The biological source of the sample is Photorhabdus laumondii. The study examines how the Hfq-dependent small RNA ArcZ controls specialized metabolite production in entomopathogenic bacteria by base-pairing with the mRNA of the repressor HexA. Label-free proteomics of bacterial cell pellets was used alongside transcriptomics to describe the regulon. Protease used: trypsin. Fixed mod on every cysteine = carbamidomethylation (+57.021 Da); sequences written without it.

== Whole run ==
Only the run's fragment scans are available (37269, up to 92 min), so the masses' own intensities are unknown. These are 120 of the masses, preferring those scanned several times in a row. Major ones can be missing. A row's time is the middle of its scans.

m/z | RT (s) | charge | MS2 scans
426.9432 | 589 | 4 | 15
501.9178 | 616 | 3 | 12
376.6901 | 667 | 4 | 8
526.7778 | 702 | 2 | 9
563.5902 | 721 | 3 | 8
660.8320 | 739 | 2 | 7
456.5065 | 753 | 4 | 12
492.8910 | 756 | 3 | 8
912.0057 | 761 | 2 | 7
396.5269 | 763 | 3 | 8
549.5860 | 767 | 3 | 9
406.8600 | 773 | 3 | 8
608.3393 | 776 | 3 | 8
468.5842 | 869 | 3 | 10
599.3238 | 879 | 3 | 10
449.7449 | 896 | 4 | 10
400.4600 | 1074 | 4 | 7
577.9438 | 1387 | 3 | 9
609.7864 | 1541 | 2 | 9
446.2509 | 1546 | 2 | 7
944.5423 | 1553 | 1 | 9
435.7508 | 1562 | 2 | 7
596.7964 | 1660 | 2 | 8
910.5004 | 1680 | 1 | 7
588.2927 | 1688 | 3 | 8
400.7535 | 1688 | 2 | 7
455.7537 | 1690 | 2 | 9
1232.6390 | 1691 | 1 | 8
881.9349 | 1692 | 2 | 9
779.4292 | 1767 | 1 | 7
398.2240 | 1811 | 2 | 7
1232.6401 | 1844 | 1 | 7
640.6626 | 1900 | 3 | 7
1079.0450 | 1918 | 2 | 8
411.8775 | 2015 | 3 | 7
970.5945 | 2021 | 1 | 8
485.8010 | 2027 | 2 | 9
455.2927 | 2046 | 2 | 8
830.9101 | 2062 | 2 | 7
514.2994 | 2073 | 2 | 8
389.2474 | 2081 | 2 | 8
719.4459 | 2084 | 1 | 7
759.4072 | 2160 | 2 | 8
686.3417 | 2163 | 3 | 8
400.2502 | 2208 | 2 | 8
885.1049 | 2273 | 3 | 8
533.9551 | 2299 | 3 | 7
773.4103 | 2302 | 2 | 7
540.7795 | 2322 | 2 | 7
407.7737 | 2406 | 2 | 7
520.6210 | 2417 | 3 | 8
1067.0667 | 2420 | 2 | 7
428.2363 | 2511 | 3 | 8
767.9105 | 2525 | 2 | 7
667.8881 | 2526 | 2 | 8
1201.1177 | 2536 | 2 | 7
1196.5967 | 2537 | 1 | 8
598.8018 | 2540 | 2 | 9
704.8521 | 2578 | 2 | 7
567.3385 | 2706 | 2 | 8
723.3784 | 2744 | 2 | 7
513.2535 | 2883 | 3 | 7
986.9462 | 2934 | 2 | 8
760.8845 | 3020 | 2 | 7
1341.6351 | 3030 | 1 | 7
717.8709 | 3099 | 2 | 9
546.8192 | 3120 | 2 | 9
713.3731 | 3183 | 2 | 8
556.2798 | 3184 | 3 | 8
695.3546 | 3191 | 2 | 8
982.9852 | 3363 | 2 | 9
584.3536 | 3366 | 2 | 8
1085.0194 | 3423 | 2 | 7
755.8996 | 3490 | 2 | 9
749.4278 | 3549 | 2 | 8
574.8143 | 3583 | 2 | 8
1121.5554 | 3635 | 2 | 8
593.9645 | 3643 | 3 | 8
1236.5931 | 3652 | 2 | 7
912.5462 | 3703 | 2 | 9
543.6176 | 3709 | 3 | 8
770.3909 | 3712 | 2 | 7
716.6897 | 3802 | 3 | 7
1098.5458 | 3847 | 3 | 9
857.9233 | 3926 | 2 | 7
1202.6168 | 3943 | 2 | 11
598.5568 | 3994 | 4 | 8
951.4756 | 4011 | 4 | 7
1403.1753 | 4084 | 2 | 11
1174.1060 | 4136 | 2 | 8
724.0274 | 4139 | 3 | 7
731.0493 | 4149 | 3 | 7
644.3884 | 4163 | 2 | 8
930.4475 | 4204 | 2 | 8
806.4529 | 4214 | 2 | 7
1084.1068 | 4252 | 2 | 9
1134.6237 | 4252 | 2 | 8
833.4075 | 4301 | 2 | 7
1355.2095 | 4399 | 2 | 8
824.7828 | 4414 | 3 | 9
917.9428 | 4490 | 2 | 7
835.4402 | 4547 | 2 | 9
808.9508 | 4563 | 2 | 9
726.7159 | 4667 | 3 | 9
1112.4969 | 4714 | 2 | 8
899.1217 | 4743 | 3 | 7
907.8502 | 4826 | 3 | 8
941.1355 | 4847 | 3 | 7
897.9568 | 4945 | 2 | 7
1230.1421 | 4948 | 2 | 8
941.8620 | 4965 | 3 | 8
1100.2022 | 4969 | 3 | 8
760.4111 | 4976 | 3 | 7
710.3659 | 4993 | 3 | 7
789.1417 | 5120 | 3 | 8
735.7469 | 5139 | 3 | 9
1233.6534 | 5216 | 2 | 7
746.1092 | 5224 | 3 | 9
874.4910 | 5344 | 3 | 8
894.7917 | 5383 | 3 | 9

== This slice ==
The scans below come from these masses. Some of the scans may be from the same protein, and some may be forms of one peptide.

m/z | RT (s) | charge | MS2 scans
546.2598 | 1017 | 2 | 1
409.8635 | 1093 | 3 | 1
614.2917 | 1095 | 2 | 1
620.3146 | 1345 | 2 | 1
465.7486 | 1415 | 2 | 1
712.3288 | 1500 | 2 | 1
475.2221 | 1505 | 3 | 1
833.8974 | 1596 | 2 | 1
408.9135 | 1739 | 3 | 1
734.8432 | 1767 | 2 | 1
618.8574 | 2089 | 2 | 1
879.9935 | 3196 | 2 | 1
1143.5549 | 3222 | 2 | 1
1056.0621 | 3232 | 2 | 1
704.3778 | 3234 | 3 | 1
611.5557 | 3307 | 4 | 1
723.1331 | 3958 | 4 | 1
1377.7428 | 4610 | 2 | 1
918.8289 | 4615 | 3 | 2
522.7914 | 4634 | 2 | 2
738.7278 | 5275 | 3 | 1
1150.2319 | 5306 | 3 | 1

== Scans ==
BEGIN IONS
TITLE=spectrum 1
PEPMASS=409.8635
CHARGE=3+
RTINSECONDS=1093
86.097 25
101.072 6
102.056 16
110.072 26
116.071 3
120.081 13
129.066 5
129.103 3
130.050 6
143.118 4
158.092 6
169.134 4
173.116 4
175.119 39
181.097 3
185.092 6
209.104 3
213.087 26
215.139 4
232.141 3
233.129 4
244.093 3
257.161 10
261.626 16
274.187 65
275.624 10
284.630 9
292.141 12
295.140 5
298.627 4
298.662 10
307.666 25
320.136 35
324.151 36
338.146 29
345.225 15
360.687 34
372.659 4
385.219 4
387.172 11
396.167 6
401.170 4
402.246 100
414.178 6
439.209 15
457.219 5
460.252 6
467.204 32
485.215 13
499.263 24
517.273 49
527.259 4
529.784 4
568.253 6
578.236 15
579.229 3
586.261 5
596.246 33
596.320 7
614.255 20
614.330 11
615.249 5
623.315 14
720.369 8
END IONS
Labelled peaks:
ion	m/z
int. GA-CO	101.07
a1	102.06
imm H	110.07
imm F	120.08
int. GA	129.07
y1-NH3	158.09
y3++	173.12
y1	175.12
int. PD-CO	185.09
int. AH	209.10
int. PD	213.09
int. DGA	244.09
y2-NH3	257.16
y2	274.19
b5-H2O++	298.63
y6-H2O++	298.66
y6++	307.67
b3-H2O	320.14
b3	338.15
y3	345.23
y4-NH3	385.22
int. HFE-H2O	396.17
y4	402.25
int. HFE	414.18
a4	457.22
b4-H2O	467.20
b4	485.22
y5-H2O	499.26
y5	517.27
a5	586.26
b5-H2O	596.25
y6-H2O	596.32
b5	614.26
y6	614.33
b5 13C	615.25
Sequences that fit: {"EAHFEPDGAVR": "99%"}
From: Ribonuclease R (rnr, A0A6L9JSF0)

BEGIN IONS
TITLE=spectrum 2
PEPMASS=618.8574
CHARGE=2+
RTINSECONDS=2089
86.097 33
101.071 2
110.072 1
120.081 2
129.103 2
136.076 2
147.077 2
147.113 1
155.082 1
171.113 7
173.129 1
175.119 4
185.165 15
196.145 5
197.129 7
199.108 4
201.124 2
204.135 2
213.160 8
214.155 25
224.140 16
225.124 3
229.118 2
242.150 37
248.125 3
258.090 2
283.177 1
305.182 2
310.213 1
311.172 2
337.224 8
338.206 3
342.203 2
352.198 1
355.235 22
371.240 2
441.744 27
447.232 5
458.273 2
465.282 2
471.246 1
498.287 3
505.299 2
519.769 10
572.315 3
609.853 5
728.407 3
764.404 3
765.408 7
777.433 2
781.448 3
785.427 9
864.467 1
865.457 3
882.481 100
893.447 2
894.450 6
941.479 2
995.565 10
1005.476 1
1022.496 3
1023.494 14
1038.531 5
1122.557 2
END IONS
Labelled peaks:
ion	m/z
imm L/I	86.10
a1	101.07
int. PG	155.08
y1	175.12
int. PV	197.13
a2	214.16
b2-H2O	224.14
b2-NH3	225.12
b2	242.15
int. PGGV	311.17
b3-H2O	337.22
b3-NH3	338.21
b3	355.24
y3	371.24
y9++	441.74
y4	458.27
y10++	498.29
y5	572.32
prec-H2O++	609.85
y7	728.41
y8	785.43
y9-H2O	864.47
y9-NH3	865.46
y9	882.48
y10	995.57
Sequences that fit: {"QLIPGGVNSPVR": "99%"}
From: Glutamate-1-semialdehyde 2,1-aminomutase (hemL, Q7N845)
Probable co-eluting peptide: IVEEFGIGTNR, 2+, precursor 617.83. Ions: b2 213.16, b3 342.20, y4 447.23, b4 471.25, y7 764.40, y8 893.45, y9 1022.50

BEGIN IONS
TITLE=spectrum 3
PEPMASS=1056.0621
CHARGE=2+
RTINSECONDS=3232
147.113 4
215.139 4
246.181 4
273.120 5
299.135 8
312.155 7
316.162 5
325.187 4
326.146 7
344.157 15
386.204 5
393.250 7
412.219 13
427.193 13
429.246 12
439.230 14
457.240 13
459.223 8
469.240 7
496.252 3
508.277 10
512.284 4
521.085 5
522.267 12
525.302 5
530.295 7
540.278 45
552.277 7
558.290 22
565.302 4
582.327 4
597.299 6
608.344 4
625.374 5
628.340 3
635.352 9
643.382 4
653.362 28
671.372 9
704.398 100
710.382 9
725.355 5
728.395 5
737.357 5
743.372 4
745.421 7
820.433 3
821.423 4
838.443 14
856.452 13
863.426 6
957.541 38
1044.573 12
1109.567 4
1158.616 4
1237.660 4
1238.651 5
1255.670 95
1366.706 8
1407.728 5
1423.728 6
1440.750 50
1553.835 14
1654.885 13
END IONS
Labelled peaks:
ion	m/z
y1	147.11
int. LT	215.14
y2	246.18
b4	273.12
int. PNS	299.14
int. PVD	312.16
a5	316.16
b5-H2O	326.15
b5	344.16
y3	393.25
int. QPNS	427.19
a6	429.25
b6-H2O	439.23
b6	457.24
int. PVDF	459.22
y4	508.28
a7	530.30
b7-H2O	540.28
int. PNSPGV	552.28
b7	558.29
int. PGVPVD	565.30
y12++	628.34
a8	643.38
b8-H2O	653.36
b8	671.37
y6	704.40
b9-H2O	710.38
b9	728.40
b10-H2O	838.44
b10	856.45
y9	957.54
y10	1044.57
y11	1158.62
y12-H2O	1237.66
y12-NH3	1238.65
y12	1255.67
y13-NH3	1366.71
b16	1407.73
y14-NH3	1423.73
y14	1440.75
y15	1553.84
y16	1654.89
Sequences that fit: {"AGSGALTIGQPNSPGVPVDFVK": "99%"}
From: Glutamate-1-semialdehyde 2,1-aminomutase (hemL, Q7N845)

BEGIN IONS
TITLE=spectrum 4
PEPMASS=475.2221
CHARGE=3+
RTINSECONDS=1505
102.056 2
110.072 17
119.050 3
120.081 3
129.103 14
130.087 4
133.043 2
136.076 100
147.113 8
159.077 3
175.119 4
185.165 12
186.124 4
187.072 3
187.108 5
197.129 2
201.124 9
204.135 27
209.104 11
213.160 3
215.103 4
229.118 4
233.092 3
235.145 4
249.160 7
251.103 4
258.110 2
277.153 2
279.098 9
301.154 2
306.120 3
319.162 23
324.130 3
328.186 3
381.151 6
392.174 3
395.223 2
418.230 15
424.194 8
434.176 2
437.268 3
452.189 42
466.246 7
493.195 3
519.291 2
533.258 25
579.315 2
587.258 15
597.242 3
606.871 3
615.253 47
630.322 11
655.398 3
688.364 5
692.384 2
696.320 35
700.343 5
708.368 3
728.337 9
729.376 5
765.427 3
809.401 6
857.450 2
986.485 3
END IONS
Labelled peaks:
ion	m/z
imm H	110.07
y1-H2O	129.10
y1-NH3	130.09
imm Y	136.08
y1	147.11
int. AD-CO	159.08
y2-H2O	186.12
int. AD	187.07
y2-NH3	187.11
y2	204.14
b2	209.10
int. DV	215.10
int. YL-CO	249.16
int. YD-CO	251.10
int. YL	277.15
int. YD	279.10
y3-H2O	301.15
b3-H2O	306.12
y3	319.16
b3	324.13
b4	381.15
y4	418.23
a5	424.19
b5-H2O	434.18
b5	452.19
int. YDVD	493.20
y5	533.26
a6	587.26
b6-H2O	597.24
b6	615.25
y6	696.32
a7	700.34
b7	728.34
y7	809.40
Sequences that fit: {"HADGAYLYDVDGK": "99%"}
From: Glutamate-1-semialdehyde 2,1-aminomutase (hemL, Q7N845)

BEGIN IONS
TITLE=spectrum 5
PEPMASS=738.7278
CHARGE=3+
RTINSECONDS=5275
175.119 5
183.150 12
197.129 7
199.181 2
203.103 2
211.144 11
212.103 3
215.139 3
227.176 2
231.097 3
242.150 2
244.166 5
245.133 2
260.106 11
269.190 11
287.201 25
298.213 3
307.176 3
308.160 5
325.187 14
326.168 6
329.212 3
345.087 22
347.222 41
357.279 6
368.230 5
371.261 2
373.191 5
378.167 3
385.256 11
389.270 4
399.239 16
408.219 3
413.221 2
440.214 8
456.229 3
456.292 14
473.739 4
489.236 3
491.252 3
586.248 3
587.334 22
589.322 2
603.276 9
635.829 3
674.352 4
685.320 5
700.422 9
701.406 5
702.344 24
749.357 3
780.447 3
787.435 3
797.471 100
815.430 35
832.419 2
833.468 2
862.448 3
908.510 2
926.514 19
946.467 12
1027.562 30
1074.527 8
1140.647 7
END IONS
Labelled peaks:
ion	m/z
y1	175.12
int. PI-CO	183.15
int. LT-H2O	197.13
int. TE-CO	203.10
int. PI	211.14
b2	212.10
int. LT	215.14
int. TE	231.10
int. QL	242.15
int. LM	245.13
int. MQ	260.11
b3-H2O	307.18
b3-NH3	308.16
b3	325.19
int. PID	326.17
y3-NH3	368.23
int. LMQ	373.19
int. DYV	378.17
y3	385.26
y7++	399.24
int. PLMA	413.22
b4	440.21
y4	456.29
int. PIDY	489.24
int. IDYV	491.25
b5-NH3	586.25
y5	587.33
b5	603.28
a6	674.35
b6-NH3	685.32
y6	700.42
b6	702.34
y7-NH3	780.45
a7	787.44
y7	797.47
b7	815.43
y8-H2O	908.51
y8	926.51
b8	946.47
y9	1027.56
b9	1074.53
y10	1140.65
Sequences that fit: {"NPIDYVLMQLTEPLMAPIR": "99%"}
From: YggT family protein (GPY51_13955, A0A6L9JL06)

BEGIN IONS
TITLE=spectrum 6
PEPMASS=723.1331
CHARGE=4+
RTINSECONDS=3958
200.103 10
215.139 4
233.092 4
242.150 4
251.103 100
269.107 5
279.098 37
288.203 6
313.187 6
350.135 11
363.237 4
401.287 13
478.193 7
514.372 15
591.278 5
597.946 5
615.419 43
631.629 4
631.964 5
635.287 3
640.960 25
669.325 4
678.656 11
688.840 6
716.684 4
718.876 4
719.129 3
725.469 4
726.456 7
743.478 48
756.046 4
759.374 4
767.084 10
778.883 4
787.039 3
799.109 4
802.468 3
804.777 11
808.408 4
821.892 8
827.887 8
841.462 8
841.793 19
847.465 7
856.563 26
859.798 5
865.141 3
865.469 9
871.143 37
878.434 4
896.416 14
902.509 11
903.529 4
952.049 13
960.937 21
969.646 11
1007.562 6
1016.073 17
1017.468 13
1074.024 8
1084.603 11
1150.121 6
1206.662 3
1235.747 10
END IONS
Labelled peaks:
ion	m/z
int. AQ	200.10
int. TL	215.14
int. QL	242.15
a2	251.10
int. MH	269.11
b2	279.10
y2	288.20
int. AQL	313.19
b3	350.14
y6-H2O++	363.24
y3	401.29
b4	478.19
y4	514.37
b5	591.28
b15+++	597.95
y5	615.42
b11-NH3++	635.29
b16+++	640.96
b17+++	678.66
prec-NH3++++	718.88
prec-NH3++++ 13C	719.13
y6-H2O	725.47
y6-NH3	726.46
y6	743.48
y19+++	767.08
y13++	802.47
y20+++	804.78
b14++	827.89
y21+++	847.47
y7	856.56
y22+++	871.14
b15++	896.42
y15++	902.51
y16++	952.05
b16++	960.94
y8	969.65
y17-NH3++	1007.56
y17++	1016.07
b18++	1074.02
y18++	1084.60
y19++	1150.12
y20++	1206.66
y10	1235.75
Sequences that fit: {"DYAQLMHQVAERPDHELLQTLLLR": "99%"}
From: Ribonuclease R (rnr, A0A6L9JSF0)

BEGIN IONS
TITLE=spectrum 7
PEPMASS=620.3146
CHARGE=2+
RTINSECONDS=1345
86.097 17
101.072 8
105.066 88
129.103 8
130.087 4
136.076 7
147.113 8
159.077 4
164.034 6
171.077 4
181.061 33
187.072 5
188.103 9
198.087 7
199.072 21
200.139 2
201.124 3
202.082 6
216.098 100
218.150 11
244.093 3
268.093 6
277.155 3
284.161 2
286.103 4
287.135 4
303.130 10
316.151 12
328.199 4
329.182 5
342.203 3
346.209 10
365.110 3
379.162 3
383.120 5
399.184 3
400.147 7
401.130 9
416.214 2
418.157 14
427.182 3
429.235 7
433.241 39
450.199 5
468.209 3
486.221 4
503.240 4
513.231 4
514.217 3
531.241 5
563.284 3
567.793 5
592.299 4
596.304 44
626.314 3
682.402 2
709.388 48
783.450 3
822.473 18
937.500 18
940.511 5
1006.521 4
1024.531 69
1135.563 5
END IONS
Labelled peaks:
ion	m/z
imm L/I	86.10
imm Q	101.07
y1-H2O	129.10
y1-NH3	130.09
imm Y	136.08
y1	147.11
a2	188.10
b2-H2O	198.09
b2-NH3	199.07
y2-H2O	200.14
y2-NH3	201.12
b2	216.10
y2	218.15
int. LY	277.16
b3-NH3	286.10
int. SQA	287.14
b3	303.13
int. SDI	316.15
y3-H2O	328.20
y3-NH3	329.18
int. DIL	342.20
y3	346.21
int. YSQ	379.16
b4-H2O	400.15
b4-NH3	401.13
y4-NH3	416.21
b4	418.16
int. SDIL	429.24
y4	433.24
int. YSQA	450.20
a5	503.24
b5-H2O	513.23
b5-NH3	514.22
b5	531.24
y10-H2O++	567.79
y5	596.30
b6-H2O	626.31
y6	709.39
y7	822.47
y8	937.50
y9-H2O	1006.52
y9	1024.53
y10-NH3	1135.56
Sequences that fit: {"SQSDILYSQAK": "99%"}
From: Glutamate-1-semialdehyde 2,1-aminomutase (hemL, Q7N845)

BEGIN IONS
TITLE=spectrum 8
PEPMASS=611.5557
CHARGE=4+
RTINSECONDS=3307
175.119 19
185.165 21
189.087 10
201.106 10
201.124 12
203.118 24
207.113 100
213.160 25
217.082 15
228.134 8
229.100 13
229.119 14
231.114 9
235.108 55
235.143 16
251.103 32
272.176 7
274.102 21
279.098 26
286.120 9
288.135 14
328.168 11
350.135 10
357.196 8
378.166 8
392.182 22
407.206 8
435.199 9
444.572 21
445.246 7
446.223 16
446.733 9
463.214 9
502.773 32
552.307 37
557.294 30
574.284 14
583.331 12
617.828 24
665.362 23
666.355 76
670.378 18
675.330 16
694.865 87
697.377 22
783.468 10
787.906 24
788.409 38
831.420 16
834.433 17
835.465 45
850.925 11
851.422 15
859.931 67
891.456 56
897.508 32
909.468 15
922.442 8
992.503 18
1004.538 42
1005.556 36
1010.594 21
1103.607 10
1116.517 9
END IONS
Labelled peaks:
ion	m/z
y1	175.12
int. PM-CO	201.11
int. ID-CO	201.12
int. MV-CO	203.12
a2	207.11
int. PM	229.10
int. ID	229.12
int. MV	231.11
b2	235.11
int. DY-CO	251.10
int. DY	279.10
int. GPM	286.12
int. PMV	328.17
int. DYV	378.17
int. YID	392.18
y12+++	444.57
b4	463.21
y9++	502.77
y10++	552.31
y5	583.33
y11++	617.83
y12++	666.36
y13++	694.87
y6	697.38
y14++	787.91
y14++ 13C	788.41
y15++	831.42
y7	834.43
y16-H2O++	850.93
y16-H2O++ 13C	851.42
y16++	859.93
y8	891.46
y17++	909.47
y9	1004.54
y9 13C	1005.56
y10	1103.61
Sequences that fit: {"AYIDYVGSWGPMVLGHNHSAIR": "99%"}
From: Glutamate-1-semialdehyde 2,1-aminomutase (hemL, Q7N845)
Probable co-eluting peptide: VLINLLPDTPK, 2+, precursor 611.87. Ions: b2 213.16, y5 557.29, y6 670.38, y7 783.47, y8 897.51, y9 1010.59

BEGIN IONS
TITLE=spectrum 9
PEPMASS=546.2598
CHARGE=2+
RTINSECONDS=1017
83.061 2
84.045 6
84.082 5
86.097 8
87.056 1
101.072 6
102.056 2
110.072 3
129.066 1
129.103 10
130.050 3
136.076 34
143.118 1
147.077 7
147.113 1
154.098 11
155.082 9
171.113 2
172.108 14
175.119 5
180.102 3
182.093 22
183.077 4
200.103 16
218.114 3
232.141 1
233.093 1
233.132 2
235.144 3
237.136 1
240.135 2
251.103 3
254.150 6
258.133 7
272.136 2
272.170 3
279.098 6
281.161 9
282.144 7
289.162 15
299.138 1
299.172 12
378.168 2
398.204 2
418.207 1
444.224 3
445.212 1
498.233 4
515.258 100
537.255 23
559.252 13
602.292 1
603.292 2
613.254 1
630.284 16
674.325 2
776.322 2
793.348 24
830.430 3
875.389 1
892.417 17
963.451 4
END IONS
Labelled peaks:
ion	m/z
imm E-H2O	84.05
imm N	87.06
a1	101.07
imm E	102.06
imm Y	136.08
int. AV-CO	143.12
int. AV	171.11
a2	172.11
y1	175.12
b2-H2O	182.09
b2-NH3	183.08
b2	200.10
int. YD-CO	251.10
y4++	258.13
y2-NH3	272.14
int. YD	279.10
b3-H2O	281.16
b3-NH3	282.14
y2	289.16
b3	299.17
int. VYD	378.17
y3	418.21
b4-H2O	444.22
b4-NH3	445.21
y4-NH3	498.23
y4	515.26
prec-H2O++	537.26
b5-H2O	559.25
y5-NH3	613.25
y5	630.28
y6-NH3	776.32
y6	793.35
y7-NH3	875.39
y7	892.42
y8	963.45
Sequences that fit: {"QAVYDPENR": "99%"}
From: Ribonuclease R (rnr, A0A6L9JSF0)

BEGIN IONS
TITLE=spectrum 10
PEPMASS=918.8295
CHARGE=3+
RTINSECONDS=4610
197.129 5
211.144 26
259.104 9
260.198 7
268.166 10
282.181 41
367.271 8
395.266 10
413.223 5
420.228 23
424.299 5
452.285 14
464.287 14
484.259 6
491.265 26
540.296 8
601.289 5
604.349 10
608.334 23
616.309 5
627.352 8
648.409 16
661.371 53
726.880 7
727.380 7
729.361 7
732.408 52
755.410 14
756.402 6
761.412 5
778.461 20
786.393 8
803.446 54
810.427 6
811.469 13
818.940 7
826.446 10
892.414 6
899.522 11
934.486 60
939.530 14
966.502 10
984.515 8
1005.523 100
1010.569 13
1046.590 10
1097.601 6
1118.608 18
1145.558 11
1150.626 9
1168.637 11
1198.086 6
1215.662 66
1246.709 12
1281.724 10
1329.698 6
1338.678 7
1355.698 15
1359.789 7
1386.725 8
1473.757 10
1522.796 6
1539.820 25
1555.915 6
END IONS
Labelled peaks:
ion	m/z
int. PV	197.13
int. PI	211.14
int. SGN	259.10
y2	260.20
int. PIG	268.17
b3	282.18
a4	367.27
b4	395.27
int. PIAM	413.22
y3	420.23
a5	424.30
b5	452.29
int. PIGPV	464.29
int. PIAMA	484.26
y4	491.27
y5	604.35
y12++	608.33
int. PVYQAG	616.31
int. PIGPVY	627.35
b7	648.41
y6	661.37
y7	732.41
y8	803.45
b8	811.47
y9	934.49
b9	939.53
y10	1005.52
b10	1010.57
y11	1118.61
b12-H2O	1150.63
b12	1168.64
y12	1215.66
b13	1281.72
y13	1329.70
y14	1386.73
y15	1473.76
b16-NH3	1522.80
b16	1539.82
Sequences that fit: {"LAPIGPVYQAGTLSGNPIAMAAGLACLK": "98%"}
From: Glutamate-1-semialdehyde 2,1-aminomutase (hemL, Q7N845)

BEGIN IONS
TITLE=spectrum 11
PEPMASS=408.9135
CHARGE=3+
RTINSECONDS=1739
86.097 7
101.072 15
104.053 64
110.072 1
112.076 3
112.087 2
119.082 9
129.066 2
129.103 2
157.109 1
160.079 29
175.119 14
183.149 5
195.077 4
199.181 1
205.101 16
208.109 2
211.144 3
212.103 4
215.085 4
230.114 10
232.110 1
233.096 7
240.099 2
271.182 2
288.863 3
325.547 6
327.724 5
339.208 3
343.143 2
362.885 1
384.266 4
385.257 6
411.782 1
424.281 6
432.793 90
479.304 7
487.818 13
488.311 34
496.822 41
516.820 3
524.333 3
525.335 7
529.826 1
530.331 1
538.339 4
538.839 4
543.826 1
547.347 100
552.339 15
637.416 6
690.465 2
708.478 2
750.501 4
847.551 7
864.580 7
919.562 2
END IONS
Labelled peaks:
ion	m/z
imm L/I	86.10
imm Q	101.07
imm M	104.05
imm R-NH3	112.09
y1-H2O	157.11
y1	175.12
int. PI-CO	183.15
a2	205.10
int. PI	211.14
int. TQ-H2O	212.10
b2-H2O	215.09
int. TQ	230.11
b2	233.10
y4++	271.18
y7+++	288.86
y5++	327.72
int. QPI	339.21
b3-H2O	343.14
y6++	384.27
y3	385.26
y7-NH3++	424.28
y7++	432.79
y8-NH3++	488.31
y8++	496.82
y4-NH3	524.33
y9-H2O++	538.34
y9-NH3++	538.84
y9++	547.35
y5-NH3	637.42
int. PIIRPL	690.47
y6-NH3	750.50
y7-NH3	847.55
y7	864.58
Sequences that fit: {"MTQPIIRPLR": "99%"}
From: YggT family protein (GPY51_13955, A0A6L9JL06)

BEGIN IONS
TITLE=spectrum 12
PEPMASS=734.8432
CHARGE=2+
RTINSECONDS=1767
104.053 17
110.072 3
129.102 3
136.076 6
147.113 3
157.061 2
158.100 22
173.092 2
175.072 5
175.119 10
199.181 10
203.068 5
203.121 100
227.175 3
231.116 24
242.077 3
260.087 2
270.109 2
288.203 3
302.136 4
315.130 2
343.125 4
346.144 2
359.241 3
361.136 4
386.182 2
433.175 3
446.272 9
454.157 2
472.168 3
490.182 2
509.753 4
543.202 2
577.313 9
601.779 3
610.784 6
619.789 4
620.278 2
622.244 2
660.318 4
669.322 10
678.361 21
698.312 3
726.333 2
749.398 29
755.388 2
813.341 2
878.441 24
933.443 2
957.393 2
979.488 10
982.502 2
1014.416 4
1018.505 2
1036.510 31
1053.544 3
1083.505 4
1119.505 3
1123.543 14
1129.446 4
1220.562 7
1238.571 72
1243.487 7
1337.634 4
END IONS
Labelled peaks:
ion	m/z
imm M	104.05
int. AT	173.09
int. N[+0.9840]S-CO	175.07
y1	175.12
int. N[+0.9840]S	203.07
a2	203.12
b2	231.12
int. N[+0.9840]SG-H2O	242.08
int. N[+0.9840]SG	260.09
y2	288.20
int. VN[+0.9840]S	302.14
b3	346.14
y3	359.24
int. N[+0.9840]SGT	361.14
b4	433.18
y4	446.27
y10-H2O++	509.75
y5	577.31
y12-H2O++	610.78
y12++	619.79
y13-H2O++	660.32
y13++	669.32
y6	678.36
prec-NH3++	726.33
y7	749.40
y8	878.44
y9	979.49
y10-H2O	1018.51
y10	1036.51
y11	1123.54
y12-H2O	1220.56
y12	1238.57
y13	1337.63
Sequences that fit: {"MVN[+0.9840]SGTEATMSAIR": "99%"}
From: Glutamate-1-semialdehyde 2,1-aminomutase (hemL, Q7N845)

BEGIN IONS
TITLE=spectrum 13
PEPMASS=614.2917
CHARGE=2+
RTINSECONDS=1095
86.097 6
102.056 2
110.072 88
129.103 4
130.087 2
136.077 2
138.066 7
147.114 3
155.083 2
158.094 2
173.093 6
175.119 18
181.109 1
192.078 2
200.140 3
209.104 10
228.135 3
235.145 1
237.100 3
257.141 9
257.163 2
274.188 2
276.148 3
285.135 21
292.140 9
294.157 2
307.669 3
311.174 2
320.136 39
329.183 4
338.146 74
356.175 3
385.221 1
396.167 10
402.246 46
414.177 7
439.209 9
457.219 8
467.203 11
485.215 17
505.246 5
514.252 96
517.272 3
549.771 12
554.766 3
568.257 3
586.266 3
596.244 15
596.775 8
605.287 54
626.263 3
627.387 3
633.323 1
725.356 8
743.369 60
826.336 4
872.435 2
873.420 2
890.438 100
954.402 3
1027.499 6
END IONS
The same neutral mass as scan 1, in a different charge state and at about the same time. Recurring here: scan 1's b3, b4, y1, y2, y4, y5 and y6++.
Labelled peaks:
ion	m/z
a1	102.06
imm H	110.07
y1-NH3	158.09
a2	173.09
y1	175.12
int. AH-CO	181.11
int. AH	209.10
int. GAV	228.14
int. HF-CO	257.14
y2-NH3	257.16
y2	274.19
int. HF	285.14
y6++	307.67
b3-H2O	320.14
b3	338.15
int. AHF	356.18
y4-NH3	385.22
int. HFE-H2O	396.17
y4	402.25
int. HFE	414.18
a4	457.22
b4-H2O	467.20
b4	485.22
y9-H2O++	505.25
y9++	514.25
y5	517.27
y10++	549.77
b5-H2O	596.24
prec-H2O++	605.29
y7-H2O	725.36
y7	743.37
b7	826.34
y8-H2O	872.44
y8	890.44
b9	954.40
y9	1027.50
Sequences that fit: {"EAHFEPDGAVR": "99%"}
From: Ribonuclease R (rnr, A0A6L9JSF0)

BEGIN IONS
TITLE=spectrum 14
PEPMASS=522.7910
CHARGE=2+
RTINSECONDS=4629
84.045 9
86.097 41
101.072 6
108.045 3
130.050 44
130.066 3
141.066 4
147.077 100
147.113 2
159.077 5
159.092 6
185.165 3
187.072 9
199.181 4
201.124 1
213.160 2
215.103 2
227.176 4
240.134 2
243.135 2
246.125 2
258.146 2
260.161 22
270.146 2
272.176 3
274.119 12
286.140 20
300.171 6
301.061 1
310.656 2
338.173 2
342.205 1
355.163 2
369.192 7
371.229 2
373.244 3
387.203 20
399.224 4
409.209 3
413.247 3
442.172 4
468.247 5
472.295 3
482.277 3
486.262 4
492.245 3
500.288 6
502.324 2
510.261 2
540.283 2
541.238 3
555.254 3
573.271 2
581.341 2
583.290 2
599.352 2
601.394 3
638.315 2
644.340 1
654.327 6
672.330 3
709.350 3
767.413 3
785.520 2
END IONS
Labelled peaks:
ion	m/z
imm Q-NH3	84.05
imm L/I	86.10
imm Q	101.07
y1-NH3	130.05
y1	147.08
a2	159.08
imm W	159.09
int. VL-CO	185.17
b2	187.07
int. LI-CO	199.18
int. LS	201.12
int. VL	213.16
int. DV	215.10
int. LI	227.18
y2-NH3	243.14
int. SW-CO	246.13
a3	258.15
y2	260.16
int. WL-CO	272.18
int. SW	274.12
b3	286.14
int. WL	300.17
int. LSW-H2O	369.19
a4	371.23
y3	373.24
int. LSW	387.20
b4	399.22
b5-H2O	468.25
int. LSWL	500.29
a6	644.34
b6-H2O	654.33
b6	672.33
b7-H2O	767.41
Sequences that fit: {"ADVLSWLIQ": "99%"}
From: YggT family protein (GPY51_13955, A0A6L9JL06)

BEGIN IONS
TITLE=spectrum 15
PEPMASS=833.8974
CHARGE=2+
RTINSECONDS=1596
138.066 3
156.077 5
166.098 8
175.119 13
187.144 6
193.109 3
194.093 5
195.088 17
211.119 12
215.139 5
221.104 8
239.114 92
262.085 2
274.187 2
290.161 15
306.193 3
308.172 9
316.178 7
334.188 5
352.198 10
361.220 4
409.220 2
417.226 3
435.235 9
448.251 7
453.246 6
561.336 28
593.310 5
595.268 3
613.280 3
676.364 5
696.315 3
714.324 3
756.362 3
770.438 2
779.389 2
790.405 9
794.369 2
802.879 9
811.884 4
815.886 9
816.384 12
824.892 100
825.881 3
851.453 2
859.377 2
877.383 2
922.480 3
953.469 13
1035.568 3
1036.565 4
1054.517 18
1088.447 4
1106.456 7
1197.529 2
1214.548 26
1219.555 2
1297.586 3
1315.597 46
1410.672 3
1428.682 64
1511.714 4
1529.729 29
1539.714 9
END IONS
Labelled peaks:
ion	m/z
y1	175.12
int. TL-CO	187.14
a2	211.12
int. TL	215.14
b2-H2O	221.10
b2	239.11
int. TC	262.09
y2	274.19
b3-H2O	334.19
b3	352.20
y3	361.22
b4-H2O	435.24
y4	448.25
b4	453.25
y5	561.34
b5-H2O	595.27
b5	613.28
y6	676.36
b6-H2O	696.32
b6	714.32
y13-H2O++	756.36
y7	790.41
prec-H2O++	824.89
b7-H2O	859.38
b7	877.38
y8	953.47
y9	1054.52
b9-H2O	1088.45
b9	1106.46
y10-NH3	1197.53
y10	1214.55
y11-H2O	1297.59
y11	1315.60
y12-H2O	1410.67
y12	1428.68
y13-H2O	1511.71
y13	1529.73
Sequences that fit: {"HTLTCTYNDLSSVR": "99%"}
From: Glutamate-1-semialdehyde 2,1-aminomutase (hemL, Q7N845)

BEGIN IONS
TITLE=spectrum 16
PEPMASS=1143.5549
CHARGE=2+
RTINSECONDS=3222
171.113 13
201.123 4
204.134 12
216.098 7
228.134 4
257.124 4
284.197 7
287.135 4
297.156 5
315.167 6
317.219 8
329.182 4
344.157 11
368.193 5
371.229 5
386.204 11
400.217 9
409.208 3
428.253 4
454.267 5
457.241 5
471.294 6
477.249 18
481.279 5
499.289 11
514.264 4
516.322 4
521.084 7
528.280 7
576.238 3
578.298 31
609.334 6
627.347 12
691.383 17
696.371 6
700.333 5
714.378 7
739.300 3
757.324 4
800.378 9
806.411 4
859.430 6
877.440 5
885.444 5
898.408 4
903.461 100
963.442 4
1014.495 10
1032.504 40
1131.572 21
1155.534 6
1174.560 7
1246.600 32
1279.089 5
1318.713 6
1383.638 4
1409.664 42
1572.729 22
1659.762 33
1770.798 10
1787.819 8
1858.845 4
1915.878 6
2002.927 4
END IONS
Labelled peaks:
ion	m/z
b2	171.11
int. LS	201.12
y2	204.13
int. QS	216.10
int. GAQ	257.12
b3	284.20
int. AQS	287.14
y3	317.22
int. ALSG	329.18
int. SGAQ	344.16
b4	371.23
b5	428.25
a6	471.29
y4	477.25
b6-H2O	481.28
b6	499.29
y5	578.30
b7-H2O	609.33
b7	627.35
y6	691.38
b8-H2O	696.37
int. PDITCL	700.33
b8	714.38
y7	806.41
b9-H2O	859.43
b9	877.44
y8-H2O	885.44
y8	903.46
y9-H2O	1014.50
y9	1032.50
y10	1131.57
b11	1155.53
y11	1246.60
b13	1383.64
y12	1409.66
y13	1572.73
y14	1659.76
y15-NH3	1770.80
y15	1787.82
y16	1858.85
y17	1915.88
y18	2002.93
Sequences that fit: {"VALSGAQSYYDVEPDITCLGK": "99%"}
From: Glutamate-1-semialdehyde 2,1-aminomutase (hemL, Q7N845)

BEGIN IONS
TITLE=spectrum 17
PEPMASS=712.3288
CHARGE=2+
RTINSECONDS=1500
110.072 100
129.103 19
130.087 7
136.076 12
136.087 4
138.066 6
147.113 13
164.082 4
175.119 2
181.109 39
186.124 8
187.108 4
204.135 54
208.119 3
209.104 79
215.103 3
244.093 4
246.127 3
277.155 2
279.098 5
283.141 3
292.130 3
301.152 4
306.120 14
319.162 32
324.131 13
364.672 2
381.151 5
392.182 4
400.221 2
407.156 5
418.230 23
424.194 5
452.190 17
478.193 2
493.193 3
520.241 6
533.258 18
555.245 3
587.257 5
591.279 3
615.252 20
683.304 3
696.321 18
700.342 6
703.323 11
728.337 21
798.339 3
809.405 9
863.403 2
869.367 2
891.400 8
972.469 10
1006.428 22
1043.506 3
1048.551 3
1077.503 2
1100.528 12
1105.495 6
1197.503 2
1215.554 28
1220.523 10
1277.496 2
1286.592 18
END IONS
The same neutral mass as scan 4, in a different charge state and at about the same time. Shared peaks include scan 4's b7, y1, y2, y3, y4, y5, y6 and y7.
Labelled peaks:
ion	m/z
imm H	110.07
y1-H2O	129.10
y1-NH3	130.09
imm Y	136.08
y1	147.11
a2	181.11
y2-H2O	186.12
y2-NH3	187.11
y2	204.14
b2	209.10
int. DV	215.10
int. ADG	244.09
int. YL	277.16
int. YD	279.10
int. GAY	292.13
y3-H2O	301.15
b3-H2O	306.12
y3	319.16
b3	324.13
b7++	364.67
b4	381.15
int. LYD	392.18
y4-H2O	400.22
int. DGAY	407.16
y4	418.23
a5	424.19
b5	452.19
int. YDVD	493.19
y5	533.26
int. YLYD	555.25
a6	587.26
b6	615.25
y6	696.32
a7	700.34
prec-H2O++	703.32
b7	728.34
y7	809.41
a8	863.40
b8	891.40
y8	972.47
b9	1006.43
y9	1043.51
a10	1077.50
y10	1100.53
b10	1105.50
y11	1215.55
b11	1220.52
y12	1286.59
Sequences that fit: {"HADGAYLYDVDGK": "99%"}
From: Glutamate-1-semialdehyde 2,1-aminomutase (hemL, Q7N845)

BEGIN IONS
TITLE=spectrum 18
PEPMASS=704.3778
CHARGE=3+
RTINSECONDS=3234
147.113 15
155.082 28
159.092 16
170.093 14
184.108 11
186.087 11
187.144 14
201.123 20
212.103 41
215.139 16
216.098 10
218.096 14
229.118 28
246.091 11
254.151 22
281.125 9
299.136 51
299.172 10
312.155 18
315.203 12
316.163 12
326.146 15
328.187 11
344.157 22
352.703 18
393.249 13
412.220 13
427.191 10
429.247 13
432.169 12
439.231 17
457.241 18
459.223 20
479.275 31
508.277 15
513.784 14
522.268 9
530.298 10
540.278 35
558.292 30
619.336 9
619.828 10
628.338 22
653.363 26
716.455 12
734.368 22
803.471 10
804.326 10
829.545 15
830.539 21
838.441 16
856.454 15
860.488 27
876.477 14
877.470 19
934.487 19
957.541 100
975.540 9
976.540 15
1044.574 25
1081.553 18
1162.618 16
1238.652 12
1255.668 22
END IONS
The same neutral mass as scan 3, in a different charge state and at about the same time. The peaks in common include that scan's b10, y1, y3, y4, y9, y10, y12 and y12++.
Labelled peaks:
ion	m/z
y1	147.11
int. PG	155.08
int. PN-CO	184.11
int. GQ	186.09
int. LT-CO	187.14
int. PN	212.10
int. LT	215.14
b3	216.10
int. PGV	254.15
int. PNS-H2O	281.13
int. PNS	299.14
int. IGQ	299.17
int. PVD	312.16
a5	316.16
b5-H2O	326.15
b5	344.16
y6++	352.70
y3	393.25
int. QPNS	427.19
a6	429.25
b6-H2O	439.23
b6	457.24
int. PVDF	459.22
y9++	479.28
y4	508.28
y10-H2O++	513.78
a7	530.30
b7-H2O	540.28
b7	558.29
y12-H2O++	619.34
y12-NH3++	619.83
y12++	628.34
b8-H2O	653.36
y7	803.47
b10-H2O	838.44
b10	856.45
y8	860.49
y9	957.54
y10	1044.57
y12-NH3	1238.65
y12	1255.67
Sequences that fit: {"AGSGALTIGQPNSPGVPVDFVK": "99%"}
From: Glutamate-1-semialdehyde 2,1-aminomutase (hemL, Q7N845)

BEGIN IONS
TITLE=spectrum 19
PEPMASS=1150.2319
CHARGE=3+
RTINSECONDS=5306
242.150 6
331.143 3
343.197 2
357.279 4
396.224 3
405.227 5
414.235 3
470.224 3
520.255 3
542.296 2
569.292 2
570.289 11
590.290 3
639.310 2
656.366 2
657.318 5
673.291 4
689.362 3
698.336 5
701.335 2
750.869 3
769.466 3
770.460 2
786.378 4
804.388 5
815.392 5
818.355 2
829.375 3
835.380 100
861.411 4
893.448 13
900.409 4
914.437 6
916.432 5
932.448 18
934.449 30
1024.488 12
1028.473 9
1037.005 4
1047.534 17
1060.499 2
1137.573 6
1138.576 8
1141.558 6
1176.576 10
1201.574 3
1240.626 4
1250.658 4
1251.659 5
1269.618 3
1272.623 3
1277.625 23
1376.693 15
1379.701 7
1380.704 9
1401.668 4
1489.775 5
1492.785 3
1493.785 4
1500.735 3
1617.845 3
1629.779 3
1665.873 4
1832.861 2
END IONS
Labelled peaks:
ion	m/z
int. QL	242.15
int. MAQ	331.14
y3	405.23
int. PTAAE	470.22
y4	520.26
a6	542.30
int. PTAAEV	569.29
b6	570.29
y11++	639.31
b7	657.32
b8-H2O	786.38
b8	804.39
y7-NH3	818.36
y7	835.38
b9	861.41
b10-H2O	914.44
y8-H2O	916.43
b10	932.45
y8	934.45
y9	1047.53
y10	1176.58
b14	1272.62
y11	1277.63
y12	1376.69
b15	1401.67
y13	1489.78
b16	1500.74
y14	1617.85
b17	1629.78
Sequences that fit: {"AAEQGLSFGAPTAAEVEMAQLVTELVPSMDMVR": "99%"}
From: Glutamate-1-semialdehyde 2,1-aminomutase (hemL, Q7N845)

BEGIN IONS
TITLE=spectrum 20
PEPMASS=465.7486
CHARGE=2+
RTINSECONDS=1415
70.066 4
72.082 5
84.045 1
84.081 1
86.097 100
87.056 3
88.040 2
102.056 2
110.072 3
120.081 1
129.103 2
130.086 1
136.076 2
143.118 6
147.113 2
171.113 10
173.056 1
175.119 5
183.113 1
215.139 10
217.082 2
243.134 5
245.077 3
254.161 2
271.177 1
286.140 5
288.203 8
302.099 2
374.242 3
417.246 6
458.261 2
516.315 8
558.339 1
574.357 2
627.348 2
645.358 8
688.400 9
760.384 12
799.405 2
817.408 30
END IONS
Labelled peaks:
ion	m/z
imm V	72.08
imm E-H2O	84.05
imm L/I	86.10
imm D	88.04
imm E	102.06
a2	143.12
b2	171.11
int. GD	173.06
y1	175.12
int. EI-CO	215.14
int. DE-CO	217.08
int. EI	243.13
int. DE	245.08
y2-NH3	271.18
b3	286.14
y2	288.20
int. GDE	302.10
y3	417.25
y4	516.32
y5-H2O	627.35
y5	645.36
y6	760.38
y7	817.41
Sequences that fit: {"LGDEVEIR": "99%"}
From: Ribonuclease R (rnr, A0A6L9JSF0)

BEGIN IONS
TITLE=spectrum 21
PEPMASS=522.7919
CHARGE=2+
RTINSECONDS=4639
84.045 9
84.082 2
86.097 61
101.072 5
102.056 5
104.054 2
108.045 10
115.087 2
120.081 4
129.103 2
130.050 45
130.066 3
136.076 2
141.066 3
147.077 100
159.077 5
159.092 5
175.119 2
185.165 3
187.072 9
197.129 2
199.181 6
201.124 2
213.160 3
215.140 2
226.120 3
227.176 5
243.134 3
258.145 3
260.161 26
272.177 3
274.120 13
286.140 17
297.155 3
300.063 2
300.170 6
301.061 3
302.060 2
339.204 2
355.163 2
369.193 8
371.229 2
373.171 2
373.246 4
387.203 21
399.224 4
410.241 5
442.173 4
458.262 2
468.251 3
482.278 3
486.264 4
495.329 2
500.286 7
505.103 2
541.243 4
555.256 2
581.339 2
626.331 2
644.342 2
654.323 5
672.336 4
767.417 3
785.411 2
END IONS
Same precursor as scan 14 and at about the same time. Recurring here: scan 14's b2, b3, b4, b6, y1, y2 and y3.
Labelled peaks:
ion	m/z
imm Q-NH3	84.05
imm L/I	86.10
imm Q	101.07
y1-NH3	130.05
y1	147.08
a2	159.08
imm W	159.09
int. VL-CO	185.17
b2	187.07
int. LI-CO	199.18
int. LS	201.12
int. VL	213.16
int. LI	227.18
y2-NH3	243.13
a3	258.15
y2	260.16
int. WL-CO	272.18
int. SW	274.12
b3	286.14
int. WL	300.17
int. LSW-H2O	369.19
a4	371.23
y3	373.25
int. LSW	387.20
b4	399.22
b5-H2O	468.25
int. LSWL	500.29
a6	644.34
b6-H2O	654.32
b6	672.34
b7-H2O	767.42
Sequences that fit: {"ADVLSWLIQ": "99%"}
From: YggT family protein (GPY51_13955, A0A6L9JL06)

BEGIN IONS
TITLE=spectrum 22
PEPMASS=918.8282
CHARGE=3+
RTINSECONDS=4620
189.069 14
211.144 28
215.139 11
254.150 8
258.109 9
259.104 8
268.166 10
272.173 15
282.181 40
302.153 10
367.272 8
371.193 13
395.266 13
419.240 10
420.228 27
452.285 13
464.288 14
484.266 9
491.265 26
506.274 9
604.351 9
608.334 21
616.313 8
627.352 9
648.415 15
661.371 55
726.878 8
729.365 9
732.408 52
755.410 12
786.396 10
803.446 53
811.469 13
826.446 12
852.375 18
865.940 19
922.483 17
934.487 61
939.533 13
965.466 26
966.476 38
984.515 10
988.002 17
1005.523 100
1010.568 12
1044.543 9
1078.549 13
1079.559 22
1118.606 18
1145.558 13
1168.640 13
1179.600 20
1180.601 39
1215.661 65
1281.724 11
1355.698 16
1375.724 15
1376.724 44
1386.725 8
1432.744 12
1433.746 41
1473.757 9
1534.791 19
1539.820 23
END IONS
Same precursor as scan 10 and at about the same time. The peaks in common include scan 10's y8, y9, y10, y11, y12, y12++, y14 and y15.
Labelled peaks:
ion	m/z
int. PI	211.14
int. TL	215.14
int. GPV	254.15
int. SGN	259.10
int. PIG	268.17
b3	282.18
a4	367.27
b4	395.27
y3	420.23
b5	452.29
int. PIGPV	464.29
int. PIAMA	484.27
y4	491.27
y5	604.35
y12++	608.33
int. PVYQAG	616.31
int. PIGPVY	627.35
b7	648.42
y6	661.37
y7	732.41
y8	803.45
b8	811.47
y9	934.49
b9	939.53
y10	1005.52
b10	1010.57
y11	1118.61
b12	1168.64
y24++	1180.60
y12	1215.66
b13	1281.72
y14	1386.73
y15	1473.76
b16	1539.82
Sequences that fit: {"LAPIGPVYQAGTLSGNPIAMAAGLACLK": "98%"}
From: Glutamate-1-semialdehyde 2,1-aminomutase (hemL, Q7N845)
Probable co-eluting peptide: GMLTGPVTILCWSFPR, 2+, precursor 917.97. Ions: b2 189.07, y2 272.17, b3 302.15, y3 419.24, y4 506.27, y6 852.38, y7 965.47, y8 1078.55, y9 1179.60, y11 1375.72, y12 1432.74

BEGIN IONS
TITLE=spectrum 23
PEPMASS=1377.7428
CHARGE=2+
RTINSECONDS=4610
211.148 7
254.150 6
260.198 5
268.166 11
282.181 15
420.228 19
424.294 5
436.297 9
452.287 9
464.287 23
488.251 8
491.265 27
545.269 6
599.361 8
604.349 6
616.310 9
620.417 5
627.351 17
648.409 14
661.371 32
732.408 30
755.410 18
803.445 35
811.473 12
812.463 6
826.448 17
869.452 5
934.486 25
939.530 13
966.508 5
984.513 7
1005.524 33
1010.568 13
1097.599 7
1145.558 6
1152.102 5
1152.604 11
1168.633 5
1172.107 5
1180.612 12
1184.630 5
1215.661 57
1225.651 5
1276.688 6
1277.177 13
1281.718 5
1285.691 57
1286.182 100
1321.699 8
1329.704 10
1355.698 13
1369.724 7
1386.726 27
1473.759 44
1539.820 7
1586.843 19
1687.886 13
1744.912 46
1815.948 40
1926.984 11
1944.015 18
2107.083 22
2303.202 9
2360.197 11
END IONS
Same neutral mass as scan 10, at another charge and at about the same time. The peaks in common include scan 10's y7, y8, y9, y10, y12, y13, y14 and y15.
Labelled peaks:
ion	m/z
int. PI	211.15
int. GPV	254.15
y2	260.20
int. PIG	268.17
b3	282.18
y3	420.23
a5	424.29
b5	452.29
int. PIGPV	464.29
int. PVYQ	488.25
y4	491.27
y5	604.35
int. PVYQAG	616.31
a7	620.42
int. PIGPVY	627.35
b7	648.41
y6	661.37
y7	732.41
y8	803.45
b8	811.47
b8 13C	812.46
y9	934.49
b9	939.53
y10	1005.52
b10	1010.57
y23++	1152.10
y23++ 13C	1152.60
b12	1168.63
y24-NH3++	1172.11
y24++	1180.61
y12	1215.66
y26-NH3++	1277.18
b13	1281.72
y13	1329.70
y14	1386.73
y15	1473.76
b16	1539.82
y16	1586.84
y17	1687.89
y18	1744.91
y19	1815.95
y20-NH3	1926.98
y20	1944.02
y21	2107.08
y23	2303.20
y24	2360.20
Sequences that fit: {"LAPIGPVYQAGTLSGNPIAMAAGLACLK": "99%"}
From: Glutamate-1-semialdehyde 2,1-aminomutase (hemL, Q7N845)

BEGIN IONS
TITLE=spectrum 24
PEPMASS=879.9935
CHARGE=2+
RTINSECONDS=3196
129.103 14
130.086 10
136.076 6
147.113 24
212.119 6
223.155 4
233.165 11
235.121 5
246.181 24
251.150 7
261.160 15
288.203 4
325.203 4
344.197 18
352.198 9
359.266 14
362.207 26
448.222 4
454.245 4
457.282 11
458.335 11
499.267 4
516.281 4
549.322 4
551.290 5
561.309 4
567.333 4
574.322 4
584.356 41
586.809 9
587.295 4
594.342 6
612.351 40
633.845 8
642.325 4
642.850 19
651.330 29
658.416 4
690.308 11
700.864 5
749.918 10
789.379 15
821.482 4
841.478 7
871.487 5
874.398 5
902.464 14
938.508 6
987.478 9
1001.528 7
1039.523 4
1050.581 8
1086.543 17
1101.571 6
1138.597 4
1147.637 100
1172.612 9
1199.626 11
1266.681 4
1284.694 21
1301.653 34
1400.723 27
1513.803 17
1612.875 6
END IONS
Labelled peaks: none
Sequences that fit: unknown

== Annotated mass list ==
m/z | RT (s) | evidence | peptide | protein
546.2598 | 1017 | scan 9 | QAVYDPENR | rnr
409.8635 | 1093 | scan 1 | EAHFEPDGAVR | rnr
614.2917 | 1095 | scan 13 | EAHFEPDGAVR | rnr
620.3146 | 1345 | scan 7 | SQSDILYSQAK | hemL
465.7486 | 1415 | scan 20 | LGDEVEIR | rnr
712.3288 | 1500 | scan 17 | HADGAYLYDVDGK | hemL
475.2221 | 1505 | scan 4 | HADGAYLYDVDGK | hemL
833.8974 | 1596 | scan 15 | HTLTCTYNDLSSVR | hemL
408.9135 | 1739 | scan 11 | MTQPIIRPLR | YggT family protein (A0A6L9JL06)
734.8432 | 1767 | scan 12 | MVN[+0.9840]SGTEATMSAIR | hemL
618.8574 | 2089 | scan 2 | QLIPGGVNSPVR | hemL
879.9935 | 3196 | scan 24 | not assigned | -
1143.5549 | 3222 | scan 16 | VALSGAQSYYDVEPDITCLGK | hemL
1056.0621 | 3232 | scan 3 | AGSGALTIGQPNSPGVPVDFVK | hemL
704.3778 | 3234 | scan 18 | AGSGALTIGQPNSPGVPVDFVK | hemL
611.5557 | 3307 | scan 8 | AYIDYVGSWGPMVLGHNHSAIR | hemL
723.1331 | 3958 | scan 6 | DYAQLMHQVAERPDHELLQTLLLR | rnr
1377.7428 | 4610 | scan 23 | LAPIGPVYQAGTLSGNPIAMAAGLACLK | hemL
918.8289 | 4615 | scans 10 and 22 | LAPIGPVYQAGTLSGNPIAMAAGLACLK | hemL
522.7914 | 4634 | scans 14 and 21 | ADVLSWLIQ | YggT family protein (A0A6L9JL06)
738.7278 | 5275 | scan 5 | NPIDYVLMQLTEPLMAPIR | YggT family protein (A0A6L9JL06)
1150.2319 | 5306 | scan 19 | AAEQGLSFGAPTAAEVEMAQLVTELVPSMDMVR | hemL

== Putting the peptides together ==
- Scans 1, 6, 9, 13 and 20: 4 peptides of Ribonuclease R (rnr, A0A6L9JSF0). These scans cover residues 518-541, 545-553, 703-710 and 763-773 of its 813 residues.
- Scans 2, 3, 4, 7, 8, 10, 12, 15, 16, 17, 18, 19, 22 and 23: 10 peptides of Glutamate-1-semialdehyde 2,1-aminomutase (hemL, Q7N845). These scans cover residues 2-24, 38-72, 78-124, 153-188, 245-265 and 286-313 of its 427 residues.
- Scans 5, 11, 14 and 21: 3 peptides of YggT family protein (GPY51_13955, A0A6L9JL06). These scans cover residues 43-52, 128-146 and 174-182 of its 182 residues.